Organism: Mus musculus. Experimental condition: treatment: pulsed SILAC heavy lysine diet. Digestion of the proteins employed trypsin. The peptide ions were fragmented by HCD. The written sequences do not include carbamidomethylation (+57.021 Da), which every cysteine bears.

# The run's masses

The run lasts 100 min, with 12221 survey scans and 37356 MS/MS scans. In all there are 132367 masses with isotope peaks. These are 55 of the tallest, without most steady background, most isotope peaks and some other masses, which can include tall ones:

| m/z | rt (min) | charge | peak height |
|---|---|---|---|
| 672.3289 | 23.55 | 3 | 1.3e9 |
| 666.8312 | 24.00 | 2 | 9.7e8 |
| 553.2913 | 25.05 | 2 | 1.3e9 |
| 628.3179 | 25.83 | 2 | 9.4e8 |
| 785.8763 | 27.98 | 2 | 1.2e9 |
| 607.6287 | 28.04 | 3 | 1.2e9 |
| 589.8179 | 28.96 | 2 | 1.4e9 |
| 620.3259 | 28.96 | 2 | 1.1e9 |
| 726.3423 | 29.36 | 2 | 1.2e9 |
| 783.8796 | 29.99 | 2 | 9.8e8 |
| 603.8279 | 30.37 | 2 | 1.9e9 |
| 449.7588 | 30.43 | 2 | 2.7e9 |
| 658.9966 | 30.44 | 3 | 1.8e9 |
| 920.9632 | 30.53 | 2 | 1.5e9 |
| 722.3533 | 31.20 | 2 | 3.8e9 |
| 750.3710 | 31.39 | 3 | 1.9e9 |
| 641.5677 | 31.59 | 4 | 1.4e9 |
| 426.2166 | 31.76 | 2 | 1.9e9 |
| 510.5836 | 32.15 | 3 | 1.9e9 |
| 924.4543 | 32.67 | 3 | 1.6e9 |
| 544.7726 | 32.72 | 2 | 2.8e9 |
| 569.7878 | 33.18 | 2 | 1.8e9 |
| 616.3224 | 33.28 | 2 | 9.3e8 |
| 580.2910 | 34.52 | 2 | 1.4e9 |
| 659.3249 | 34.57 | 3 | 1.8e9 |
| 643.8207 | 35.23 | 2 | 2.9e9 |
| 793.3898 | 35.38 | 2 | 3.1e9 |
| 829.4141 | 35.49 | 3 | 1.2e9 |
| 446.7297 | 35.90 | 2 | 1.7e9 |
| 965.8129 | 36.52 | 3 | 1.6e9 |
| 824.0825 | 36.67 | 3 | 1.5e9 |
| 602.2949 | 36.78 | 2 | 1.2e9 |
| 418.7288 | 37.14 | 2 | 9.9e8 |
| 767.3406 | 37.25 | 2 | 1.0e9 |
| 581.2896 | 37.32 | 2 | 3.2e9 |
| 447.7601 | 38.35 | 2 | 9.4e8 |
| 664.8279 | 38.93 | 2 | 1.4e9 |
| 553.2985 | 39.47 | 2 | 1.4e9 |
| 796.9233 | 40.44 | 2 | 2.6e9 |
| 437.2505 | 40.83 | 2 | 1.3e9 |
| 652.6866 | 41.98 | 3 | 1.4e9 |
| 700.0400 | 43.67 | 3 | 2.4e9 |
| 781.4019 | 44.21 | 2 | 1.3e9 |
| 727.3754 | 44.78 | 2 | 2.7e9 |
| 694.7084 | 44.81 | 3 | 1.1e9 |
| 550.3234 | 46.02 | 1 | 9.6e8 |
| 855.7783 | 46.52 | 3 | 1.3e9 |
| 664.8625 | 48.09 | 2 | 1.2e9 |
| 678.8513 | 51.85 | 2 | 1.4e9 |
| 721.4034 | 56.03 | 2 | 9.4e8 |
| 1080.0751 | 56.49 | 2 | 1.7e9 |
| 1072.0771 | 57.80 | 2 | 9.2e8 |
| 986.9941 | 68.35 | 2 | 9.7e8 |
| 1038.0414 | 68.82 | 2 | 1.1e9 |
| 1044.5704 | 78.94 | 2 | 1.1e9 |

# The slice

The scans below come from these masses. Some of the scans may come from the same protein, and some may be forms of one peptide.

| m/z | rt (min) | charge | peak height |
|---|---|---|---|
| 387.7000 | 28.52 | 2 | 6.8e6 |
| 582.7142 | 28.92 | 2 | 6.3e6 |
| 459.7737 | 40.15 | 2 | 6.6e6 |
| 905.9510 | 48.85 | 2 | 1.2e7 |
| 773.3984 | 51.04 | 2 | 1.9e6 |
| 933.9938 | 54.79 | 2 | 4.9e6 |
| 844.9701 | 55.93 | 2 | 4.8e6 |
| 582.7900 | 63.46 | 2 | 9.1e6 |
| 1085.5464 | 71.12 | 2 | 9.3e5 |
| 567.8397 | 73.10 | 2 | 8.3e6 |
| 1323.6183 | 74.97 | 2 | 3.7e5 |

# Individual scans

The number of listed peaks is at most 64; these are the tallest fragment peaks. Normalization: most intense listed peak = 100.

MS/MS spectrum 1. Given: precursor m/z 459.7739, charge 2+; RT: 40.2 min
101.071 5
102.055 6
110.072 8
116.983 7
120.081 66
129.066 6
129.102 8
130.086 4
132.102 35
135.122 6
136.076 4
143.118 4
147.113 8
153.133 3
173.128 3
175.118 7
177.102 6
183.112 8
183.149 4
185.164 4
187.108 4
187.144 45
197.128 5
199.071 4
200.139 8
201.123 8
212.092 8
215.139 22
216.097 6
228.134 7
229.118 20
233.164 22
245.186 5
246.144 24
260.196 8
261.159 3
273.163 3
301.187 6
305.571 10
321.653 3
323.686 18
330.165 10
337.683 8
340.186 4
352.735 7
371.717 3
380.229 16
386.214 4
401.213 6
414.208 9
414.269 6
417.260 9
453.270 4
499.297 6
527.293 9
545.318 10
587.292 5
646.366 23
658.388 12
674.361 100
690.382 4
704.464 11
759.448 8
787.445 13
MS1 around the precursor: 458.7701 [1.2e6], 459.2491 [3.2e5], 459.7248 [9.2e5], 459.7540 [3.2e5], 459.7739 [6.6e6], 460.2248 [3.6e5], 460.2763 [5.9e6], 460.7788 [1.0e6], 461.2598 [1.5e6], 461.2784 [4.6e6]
Sequence: FIRQEII (strong, 85%); another sequence or form (very weak, 15%)
Protein: Collagen alpha-1(XVI) chain (Col16a1, Q8BLX7) (or a close relative)
Identified fragments:
m/z 101.071: imm(Q)
m/z 102.055: imm(E)
m/z 120.081: imm(F)
m/z 132.102: y1
m/z 233.164: a2
m/z 245.186: y2
m/z 261.159: b2
m/z 273.163: b4++
m/z 337.683: b5++
m/z 414.208: internal RQE
m/z 417.260: b3
m/z 527.293: internal IRQE
m/z 545.318: b4
m/z 646.366: a5
m/z 658.388: y5
m/z 674.361: b5
m/z 759.448: a6
m/z 787.445: b6

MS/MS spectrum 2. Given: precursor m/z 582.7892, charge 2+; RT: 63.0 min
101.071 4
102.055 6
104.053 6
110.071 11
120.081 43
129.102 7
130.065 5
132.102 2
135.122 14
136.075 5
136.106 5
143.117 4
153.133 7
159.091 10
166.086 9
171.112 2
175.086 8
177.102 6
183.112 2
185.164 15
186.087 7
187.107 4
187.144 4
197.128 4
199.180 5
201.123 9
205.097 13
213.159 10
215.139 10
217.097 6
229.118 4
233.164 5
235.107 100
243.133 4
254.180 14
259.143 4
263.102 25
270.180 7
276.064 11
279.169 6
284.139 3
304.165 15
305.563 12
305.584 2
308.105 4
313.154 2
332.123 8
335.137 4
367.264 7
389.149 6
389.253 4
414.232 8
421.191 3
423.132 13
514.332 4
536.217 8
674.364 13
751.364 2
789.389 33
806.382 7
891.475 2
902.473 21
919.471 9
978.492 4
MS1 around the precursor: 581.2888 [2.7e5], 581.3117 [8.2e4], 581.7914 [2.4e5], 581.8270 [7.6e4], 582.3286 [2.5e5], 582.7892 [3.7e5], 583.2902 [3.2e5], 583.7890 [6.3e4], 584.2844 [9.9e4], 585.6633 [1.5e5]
Sequence: DFIDCFLTK[Label:13C(6)] (very strong, 99%)
Protein: Cytochrome P450 2F2 (Cyp2f2, P33267)
Identified fragments:
m/z 120.081: imm(F)
m/z 135.122: y1-H2O
m/z 136.106: y1-NH3
m/z 153.133: y1
m/z 187.144: internal LT-CO
m/z 197.128: internal LT-H2O
m/z 201.123: internal ID-CO
m/z 215.139: internal LT
m/z 229.118: internal ID
m/z 235.107: a2
m/z 254.180: y2
m/z 263.102: b2
m/z 276.064: internal DC
m/z 308.105: internal CF
m/z 367.264: y3
m/z 389.149: internal IDC
m/z 421.191: internal CFL
m/z 423.132: internal DCF
m/z 514.332: y4
m/z 536.217: internal FIDC
m/z 674.364: y5
m/z 789.389: y6
m/z 902.473: y7

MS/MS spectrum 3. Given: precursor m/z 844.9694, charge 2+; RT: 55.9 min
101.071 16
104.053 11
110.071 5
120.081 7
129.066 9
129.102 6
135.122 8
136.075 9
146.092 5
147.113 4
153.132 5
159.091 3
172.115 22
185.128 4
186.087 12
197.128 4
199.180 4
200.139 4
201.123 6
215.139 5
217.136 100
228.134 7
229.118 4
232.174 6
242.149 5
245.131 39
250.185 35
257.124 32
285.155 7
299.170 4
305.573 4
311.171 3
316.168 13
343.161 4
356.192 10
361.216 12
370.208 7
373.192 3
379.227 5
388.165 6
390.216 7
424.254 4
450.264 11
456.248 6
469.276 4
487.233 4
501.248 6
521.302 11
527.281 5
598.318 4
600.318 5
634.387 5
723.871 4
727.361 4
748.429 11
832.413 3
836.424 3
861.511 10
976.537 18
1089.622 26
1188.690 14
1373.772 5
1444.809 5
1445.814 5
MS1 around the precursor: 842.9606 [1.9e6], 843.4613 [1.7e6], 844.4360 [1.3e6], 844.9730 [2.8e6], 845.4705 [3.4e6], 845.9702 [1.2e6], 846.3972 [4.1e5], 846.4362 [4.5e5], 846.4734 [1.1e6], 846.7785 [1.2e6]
Sequence: MIAGQVLDINLAAEPK[Label:13C(6)] (very strong, 99%)
Protein: Heterogeneous nuclear ribonucleoproteins C1/C2 (Hnrnpc, Q9Z204)
Identified fragments:
m/z 101.071: imm(Q)
m/z 104.053: imm(M)
m/z 129.066: internal AG
m/z 135.122: y1-H2O
m/z 153.132: y1
m/z 185.128: internal IA
m/z 186.087: internal GQ
m/z 200.139: internal QV-CO
m/z 201.123: internal LD-CO
m/z 217.136: a2
m/z 228.134: internal QV
m/z 229.118: internal LD
m/z 232.174: y2-H2O
m/z 242.149: internal IAG
m/z 245.131: b2
m/z 250.185: y2
m/z 257.124: internal AGQ
m/z 285.155: internal GQV
m/z 299.170: internal NLA
m/z 316.168: b3
m/z 343.161: internal DIN
m/z 356.192: internal AGQV
m/z 361.216: y3-H2O
m/z 370.208: internal IAGQ
m/z 373.192: b4
m/z 379.227: y3
m/z 450.264: y4
m/z 456.248: internal QVLD
m/z 501.248: b5
m/z 521.302: y5
m/z 600.318: b6
m/z 634.387: y6
m/z 748.429: y7
m/z 861.511: y8
m/z 976.537: y9
m/z 1089.622: y10
m/z 1188.690: y11
m/z 1373.772: y13
m/z 1444.809: y14
m/z 1445.814: y14 iso1

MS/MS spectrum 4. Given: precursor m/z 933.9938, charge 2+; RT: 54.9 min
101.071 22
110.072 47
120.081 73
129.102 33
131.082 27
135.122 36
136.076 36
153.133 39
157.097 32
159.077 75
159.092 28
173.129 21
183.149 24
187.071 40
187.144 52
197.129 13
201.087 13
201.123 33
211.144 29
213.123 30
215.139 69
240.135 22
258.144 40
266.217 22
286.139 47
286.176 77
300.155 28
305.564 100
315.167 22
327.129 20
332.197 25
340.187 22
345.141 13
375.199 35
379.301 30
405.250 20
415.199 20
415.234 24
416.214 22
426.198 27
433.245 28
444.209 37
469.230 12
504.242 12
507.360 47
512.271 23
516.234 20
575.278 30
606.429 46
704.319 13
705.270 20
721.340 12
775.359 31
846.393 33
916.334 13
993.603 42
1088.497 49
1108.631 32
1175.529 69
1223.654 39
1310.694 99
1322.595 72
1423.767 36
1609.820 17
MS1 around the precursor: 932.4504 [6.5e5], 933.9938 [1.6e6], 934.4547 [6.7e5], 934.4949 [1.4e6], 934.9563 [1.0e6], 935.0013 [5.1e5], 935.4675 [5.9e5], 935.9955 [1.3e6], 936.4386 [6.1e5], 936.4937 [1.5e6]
Sequence: SAVGELSDDSSNVVQLIK[Label:13C(6)] (very strong, 99%)
Protein: Integrin beta-2 (Itgb2, P11835)
Identified fragments:
m/z 101.071: imm(Q)
m/z 131.082: a2
m/z 135.122: y1-H2O
m/z 153.133: y1
m/z 159.077: b2
m/z 240.135: b3-H2O
m/z 258.144: b3
m/z 266.217: y2
m/z 286.139: internal VGE
m/z 300.155: internal GEL
m/z 315.167: b4
m/z 379.301: y3
m/z 416.214: a5
m/z 426.198: b5-H2O
m/z 444.209: b5
m/z 507.360: y4
m/z 606.429: y5
m/z 993.603: y9
m/z 1108.631: y10
m/z 1223.654: y11
m/z 1310.694: y12
m/z 1423.767: y13

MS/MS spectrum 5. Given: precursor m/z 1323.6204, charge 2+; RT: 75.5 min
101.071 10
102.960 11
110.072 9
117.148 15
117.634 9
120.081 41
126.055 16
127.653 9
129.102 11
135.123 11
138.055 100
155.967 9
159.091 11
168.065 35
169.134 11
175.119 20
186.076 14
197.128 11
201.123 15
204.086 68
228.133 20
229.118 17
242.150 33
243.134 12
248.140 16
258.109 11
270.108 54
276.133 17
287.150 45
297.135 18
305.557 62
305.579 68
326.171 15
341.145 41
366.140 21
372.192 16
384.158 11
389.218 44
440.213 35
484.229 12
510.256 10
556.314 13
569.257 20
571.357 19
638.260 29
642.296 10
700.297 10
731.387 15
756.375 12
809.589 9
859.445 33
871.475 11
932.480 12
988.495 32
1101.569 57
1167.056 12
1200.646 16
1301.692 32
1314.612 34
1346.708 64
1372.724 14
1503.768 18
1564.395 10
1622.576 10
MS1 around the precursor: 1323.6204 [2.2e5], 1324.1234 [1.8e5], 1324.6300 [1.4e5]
Sequence: QWPGDAVEMEMATVLEQCPSIVR (strong, 90%)
Protein: Tropomodulin-4 (Tmod4, Q9JLH8)
Identified fragments:
m/z 101.071: a1
m/z 159.091: imm(W)
m/z 175.119: y1
m/z 270.108: internal PGD
m/z 287.150: a2
m/z 297.135: b2-H2O
m/z 341.145: internal PGDA
m/z 440.213: internal PGDAV
m/z 569.257: internal PGDAVE
m/z 571.357: y5
m/z 638.260: b6-NH3
m/z 731.387: y6
m/z 859.445: y7
m/z 988.495: y8
m/z 1101.569: y9
m/z 1200.646: y10
m/z 1301.692: y11
m/z 1314.612: p-H2O++
m/z 1372.724: y12
m/z 1503.768: y13

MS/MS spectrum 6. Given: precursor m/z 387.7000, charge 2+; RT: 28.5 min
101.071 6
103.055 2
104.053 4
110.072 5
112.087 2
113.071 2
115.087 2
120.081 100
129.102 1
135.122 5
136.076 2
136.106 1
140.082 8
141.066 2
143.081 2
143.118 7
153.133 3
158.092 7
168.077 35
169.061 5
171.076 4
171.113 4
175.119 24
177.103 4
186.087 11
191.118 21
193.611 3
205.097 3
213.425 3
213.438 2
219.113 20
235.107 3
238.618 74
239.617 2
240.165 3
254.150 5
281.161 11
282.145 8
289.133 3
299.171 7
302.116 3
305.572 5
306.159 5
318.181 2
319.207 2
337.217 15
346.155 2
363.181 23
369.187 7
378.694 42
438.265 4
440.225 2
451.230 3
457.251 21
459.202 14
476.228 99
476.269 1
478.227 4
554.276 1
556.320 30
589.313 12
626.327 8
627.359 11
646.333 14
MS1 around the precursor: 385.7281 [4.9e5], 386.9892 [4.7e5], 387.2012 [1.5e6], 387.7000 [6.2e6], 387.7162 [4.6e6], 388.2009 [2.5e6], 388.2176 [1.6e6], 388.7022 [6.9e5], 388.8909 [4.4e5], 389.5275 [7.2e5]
Sequence: QGLP[Oxidation]GMR (strong, 90%)
Protein: Collagen alpha-1(XVI) chain (Col16a1, Q8BLX7)
Identified fragments:
m/z 101.071: a1
m/z 104.053: imm(M)
m/z 112.087: imm(R-NH3)
m/z 143.081: internal P[Oxidation]G-CO
m/z 143.118: internal GL-CO
m/z 158.092: a2
m/z 168.077: b2-H2O
m/z 169.061: b2-NH3
m/z 171.076: internal P[Oxidation]G
m/z 171.113: internal GL
m/z 175.119: y1
m/z 186.087: b2
m/z 238.618: y4++
m/z 281.161: b3-H2O
m/z 282.145: b3-NH3
m/z 289.133: y2-NH3
m/z 299.171: b3
m/z 302.116: internal P[Oxidation]GM
m/z 306.159: y2
m/z 346.155: y3-NH3
m/z 363.181: y3
m/z 378.694: p-H2O++
m/z 451.230: b5-H2O
m/z 459.202: y4-NH3
m/z 476.228: y4
m/z 589.313: y5
m/z 646.333: y6

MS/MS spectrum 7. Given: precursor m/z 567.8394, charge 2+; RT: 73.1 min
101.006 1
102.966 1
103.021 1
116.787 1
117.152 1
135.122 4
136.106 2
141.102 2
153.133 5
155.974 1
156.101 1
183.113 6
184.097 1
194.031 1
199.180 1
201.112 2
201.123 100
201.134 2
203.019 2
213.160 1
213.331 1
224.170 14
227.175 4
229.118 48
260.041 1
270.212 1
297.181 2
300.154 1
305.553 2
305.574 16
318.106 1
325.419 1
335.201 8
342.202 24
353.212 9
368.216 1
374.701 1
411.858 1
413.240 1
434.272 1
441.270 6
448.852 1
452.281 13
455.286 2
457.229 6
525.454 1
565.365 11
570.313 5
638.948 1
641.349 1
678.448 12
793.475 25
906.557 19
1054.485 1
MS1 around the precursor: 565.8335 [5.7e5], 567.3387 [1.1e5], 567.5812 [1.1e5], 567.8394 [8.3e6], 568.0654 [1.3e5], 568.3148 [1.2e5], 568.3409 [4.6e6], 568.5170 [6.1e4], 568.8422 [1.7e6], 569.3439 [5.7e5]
Sequence: DLLDLLVEAK[Label:13C(6)] (very strong, 99%)
Protein: Putative ATP-dependent RNA helicase Pl10 (D1Pas1, P16381) (or a close relative)
Identified fragments:
m/z 135.122: y1-H2O
m/z 136.106: y1-NH3
m/z 153.133: y1
m/z 199.180: internal LL-CO
m/z 201.123: a2
m/z 213.160: internal LV
m/z 224.170: y2
m/z 227.175: internal LL
m/z 229.118: b2
m/z 300.154: internal VEA
m/z 335.201: y3-H2O
m/z 342.202: b3
m/z 353.212: y3
m/z 413.240: internal LVEA
m/z 434.272: y4-H2O
m/z 441.270: internal DLLV
m/z 452.281: y4
m/z 455.286: internal LLDL
m/z 457.229: b4
m/z 565.365: y5
m/z 570.313: b5
m/z 678.448: y6
m/z 793.475: y7
m/z 906.557: y8

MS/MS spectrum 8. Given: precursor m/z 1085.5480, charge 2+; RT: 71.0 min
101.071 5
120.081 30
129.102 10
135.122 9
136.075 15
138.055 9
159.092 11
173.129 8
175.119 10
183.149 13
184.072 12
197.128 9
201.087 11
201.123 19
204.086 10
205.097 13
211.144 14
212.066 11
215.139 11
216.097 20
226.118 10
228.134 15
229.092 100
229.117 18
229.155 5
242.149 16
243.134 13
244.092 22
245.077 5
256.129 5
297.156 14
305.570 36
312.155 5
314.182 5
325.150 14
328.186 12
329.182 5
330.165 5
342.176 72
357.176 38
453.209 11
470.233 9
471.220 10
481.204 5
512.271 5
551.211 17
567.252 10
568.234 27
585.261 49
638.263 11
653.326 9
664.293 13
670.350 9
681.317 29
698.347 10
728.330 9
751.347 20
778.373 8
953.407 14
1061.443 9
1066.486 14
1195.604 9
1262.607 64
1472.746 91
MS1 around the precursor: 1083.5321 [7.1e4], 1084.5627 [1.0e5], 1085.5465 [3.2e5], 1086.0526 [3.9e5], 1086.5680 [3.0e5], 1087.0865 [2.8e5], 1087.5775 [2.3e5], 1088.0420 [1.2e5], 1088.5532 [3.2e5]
Sequence: NNIQDIPIPVLSDLCEAMK (very strong, 99%)
Protein: Tropomodulin-4 (Tmod4, Q9JLH8)
Identified fragments:
m/z 101.071: imm(Q)
m/z 129.102: y1-H2O
m/z 173.129: internal LS-CO
m/z 183.149: internal IP-CO
m/z 197.128: internal PV
m/z 201.087: internal EA
m/z 201.123: internal LS
m/z 211.144: internal IP
m/z 212.066: b2-NH3
m/z 216.097: internal QD-CO
m/z 228.134: internal NI
m/z 229.092: b2
m/z 229.117: internal DI
m/z 242.149: internal IQ
m/z 244.092: internal QD
m/z 314.182: a3
m/z 325.150: b3-NH3
m/z 342.176: b3
m/z 357.176: internal IQD
m/z 453.209: b4-NH3
m/z 470.233: b4
m/z 471.220: internal NIQD
m/z 512.271: internal PVLSD
m/z 567.252: b5-H2O
m/z 568.234: b5-NH3
m/z 585.261: b5
m/z 638.263: y5
m/z 670.350: a6
m/z 681.317: b6-NH3
m/z 698.347: b6
m/z 751.347: y6
m/z 778.373: b7-NH3
m/z 953.407: y8
m/z 1066.486: y9
m/z 1262.607: y11
m/z 1472.746: y13

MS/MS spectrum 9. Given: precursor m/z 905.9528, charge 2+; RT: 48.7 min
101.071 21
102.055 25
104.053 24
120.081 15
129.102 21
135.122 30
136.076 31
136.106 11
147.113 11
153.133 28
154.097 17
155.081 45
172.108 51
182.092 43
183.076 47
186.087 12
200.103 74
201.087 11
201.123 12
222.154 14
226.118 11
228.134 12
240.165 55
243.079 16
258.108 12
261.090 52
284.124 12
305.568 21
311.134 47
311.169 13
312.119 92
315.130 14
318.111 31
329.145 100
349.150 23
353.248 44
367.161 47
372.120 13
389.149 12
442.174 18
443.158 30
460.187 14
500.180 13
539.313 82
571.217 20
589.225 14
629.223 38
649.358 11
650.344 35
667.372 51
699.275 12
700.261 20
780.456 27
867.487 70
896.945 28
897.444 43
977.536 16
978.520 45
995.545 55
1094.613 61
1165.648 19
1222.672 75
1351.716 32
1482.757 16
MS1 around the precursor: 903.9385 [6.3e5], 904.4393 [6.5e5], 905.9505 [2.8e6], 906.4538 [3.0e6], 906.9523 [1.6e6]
Sequence: QAEMEGAVQSIQGELSK[Label:13C(6)] (very strong, 99%)
Protein: Caveolae-associated protein 1 (Cavin1, O54724)
Identified fragments:
m/z 101.071: a1
m/z 102.055: imm(E)
m/z 104.053: imm(M)
m/z 135.122: y1-H2O
m/z 136.106: y1-NH3
m/z 153.133: y1
m/z 172.108: a2
m/z 182.092: b2-H2O
m/z 183.076: b2-NH3
m/z 186.087: internal QG
m/z 200.103: b2
m/z 201.087: internal AE
m/z 201.123: internal SI
m/z 222.154: y2-H2O
m/z 228.134: internal VQ
m/z 240.165: y2
m/z 243.079: internal EM-H2O
m/z 258.108: internal EGA
m/z 261.090: internal EM
m/z 311.134: b3-H2O
m/z 312.119: b3-NH3
m/z 315.130: internal QGE
m/z 318.111: internal MEG
m/z 329.145: b3
m/z 353.248: y3
m/z 389.149: internal MEGA
m/z 442.174: b4-H2O
m/z 443.158: b4-NH3
m/z 460.187: b4
m/z 539.313: y5
m/z 571.217: b5-H2O
m/z 589.225: b5
m/z 629.223: b6-NH3
m/z 649.358: y6-H2O
m/z 650.344: y6-NH3
m/z 667.372: y6
m/z 699.275: b7-H2O
m/z 700.261: b7-NH3
m/z 780.456: y7
m/z 867.487: y8
m/z 896.945: p-H2O++
m/z 897.444: p-NH3++
m/z 977.536: y9-H2O
m/z 978.520: y9-NH3
m/z 995.545: y9
m/z 1094.613: y10
m/z 1165.648: y11
m/z 1222.672: y12
m/z 1351.716: y13
m/z 1482.757: y14

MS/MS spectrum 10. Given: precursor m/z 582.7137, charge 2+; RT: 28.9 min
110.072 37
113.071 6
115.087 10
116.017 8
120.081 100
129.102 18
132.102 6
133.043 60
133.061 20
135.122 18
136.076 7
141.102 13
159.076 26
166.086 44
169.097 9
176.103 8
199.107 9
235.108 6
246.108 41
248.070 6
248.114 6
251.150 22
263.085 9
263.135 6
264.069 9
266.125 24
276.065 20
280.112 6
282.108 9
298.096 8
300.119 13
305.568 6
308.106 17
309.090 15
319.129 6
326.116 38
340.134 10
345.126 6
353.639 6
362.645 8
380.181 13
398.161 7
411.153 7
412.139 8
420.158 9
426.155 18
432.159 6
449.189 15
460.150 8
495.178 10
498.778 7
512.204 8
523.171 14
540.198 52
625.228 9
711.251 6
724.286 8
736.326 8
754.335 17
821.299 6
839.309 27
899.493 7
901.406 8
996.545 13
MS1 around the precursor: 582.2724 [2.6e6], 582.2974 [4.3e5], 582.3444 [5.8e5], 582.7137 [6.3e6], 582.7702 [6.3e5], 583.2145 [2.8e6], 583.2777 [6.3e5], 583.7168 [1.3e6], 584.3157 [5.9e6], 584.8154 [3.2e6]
Sequence: AGHCNPSDCF (very strong, 99%)
Protein: Collagen alpha-1(XVI) chain (Col16a1, Q8BLX7)
Identified fragments:
m/z 110.072: imm(H)
m/z 120.081: imm(F)
m/z 133.043: imm(C(cam))
m/z 166.086: y1
m/z 248.070: internal DC-CO
m/z 248.114: b3-H2O
m/z 266.125: b3
m/z 276.065: internal DC
m/z 282.108: internal PSD-H2O
m/z 298.096: internal HC
m/z 300.119: internal PSD
m/z 308.106: y2-H2O
m/z 319.129: b6++
m/z 326.116: y2
m/z 353.639: b7-H2O++
m/z 362.645: b7++
m/z 398.161: a4
m/z 411.153: b8-H2O++
m/z 412.139: internal HCN
m/z 420.158: b8++
m/z 426.155: b4
m/z 460.150: internal PSDC
m/z 512.204: a5
m/z 523.171: b5-NH3
m/z 540.198: b5
m/z 625.228: y5
m/z 724.286: b7
m/z 821.299: b8-H2O
m/z 839.309: b8

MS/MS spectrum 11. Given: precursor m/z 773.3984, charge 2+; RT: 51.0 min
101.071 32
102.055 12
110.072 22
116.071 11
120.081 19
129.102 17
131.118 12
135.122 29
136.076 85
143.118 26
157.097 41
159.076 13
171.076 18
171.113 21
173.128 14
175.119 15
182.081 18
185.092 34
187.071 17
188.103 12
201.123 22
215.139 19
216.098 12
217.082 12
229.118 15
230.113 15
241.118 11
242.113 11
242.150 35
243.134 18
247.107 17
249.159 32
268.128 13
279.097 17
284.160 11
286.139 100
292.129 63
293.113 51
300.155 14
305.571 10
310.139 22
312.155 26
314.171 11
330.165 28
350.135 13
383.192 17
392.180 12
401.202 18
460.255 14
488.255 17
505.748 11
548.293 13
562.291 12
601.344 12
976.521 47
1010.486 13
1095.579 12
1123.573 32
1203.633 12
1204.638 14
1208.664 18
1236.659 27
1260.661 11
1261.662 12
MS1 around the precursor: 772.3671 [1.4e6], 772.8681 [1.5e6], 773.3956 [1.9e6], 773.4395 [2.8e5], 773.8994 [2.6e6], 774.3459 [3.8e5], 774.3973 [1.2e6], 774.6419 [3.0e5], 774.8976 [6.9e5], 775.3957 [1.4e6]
Sequence: SPTGPLDRDALLQY (very strong, 99%)
Protein: Tropomodulin-4 (Tmod4, Q9JLH8)
Identified fragments:
m/z 101.071: imm(Q)
m/z 136.076: imm(Y)
m/z 157.097: a2
m/z 182.081: y1
m/z 185.092: b2
m/z 268.128: b3-H2O
m/z 286.139: b3
m/z 292.129: y2-H2O
m/z 293.113: y2-NH3
m/z 300.155: internal DAL
m/z 310.139: y2
m/z 383.192: internal GPLD
m/z 505.748: b10++
m/z 562.291: b11++
m/z 1010.486: b10
m/z 1095.579: a11
m/z 1123.573: b11
m/z 1203.633: y10
m/z 1204.638: y10 iso1
m/z 1208.664: a12
m/z 1236.659: b12
m/z 1260.661: y11
m/z 1261.662: y11 iso1

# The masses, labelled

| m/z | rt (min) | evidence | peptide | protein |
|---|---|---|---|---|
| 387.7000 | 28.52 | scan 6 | QGLP[Oxidation]GMR | Col16a1 |
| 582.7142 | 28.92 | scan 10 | AGHCNPSDCF | Col16a1 |
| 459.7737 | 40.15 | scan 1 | FIRQEII | Col16a1 (or a close relative) |
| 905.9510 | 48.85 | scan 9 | QAEMEGAVQSIQGELSK[Label:13C(6)] | Cavin1 |
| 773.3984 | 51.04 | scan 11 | SPTGPLDRDALLQY | Tmod4 |
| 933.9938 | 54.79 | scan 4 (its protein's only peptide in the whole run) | SAVGELSDDSSNVVQLIK[Label:13C(6)] | Itgb2 (rests on one peptide) |
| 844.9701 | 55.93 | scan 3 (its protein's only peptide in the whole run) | MIAGQVLDINLAAEPK[Label:13C(6)] | Hnrnpc (rests on one peptide) |
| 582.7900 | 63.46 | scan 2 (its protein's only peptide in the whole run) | DFIDCFLTK[Label:13C(6)] | Cyp2f2 (rests on one peptide) |
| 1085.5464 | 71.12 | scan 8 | NNIQDIPIPVLSDLCEAMK | Tmod4 |
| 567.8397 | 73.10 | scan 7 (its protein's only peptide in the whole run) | DLLDLLVEAK[Label:13C(6)] | D1Pas1 (or a close relative) (rests on one peptide) |
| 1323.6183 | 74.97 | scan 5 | QWPGDAVEMEMATVLEQCPSIVR | Tmod4 |

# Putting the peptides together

- Scans 1, 6 and 10: 3 peptides of Collagen alpha-1(XVI) chain (Col16a1, Q8BLX7). These scans cover residues 1418-1424, 1481-1487 and 1551-1560 of its 1580 residues. 1 of the peptides could also come from a close relative.
- Scans 5, 8 and 11: 3 peptides of Tropomodulin-4 (Tmod4, Q9JLH8). These scans cover residues 58-71, 203-221 and 292-314 of its 345 residues.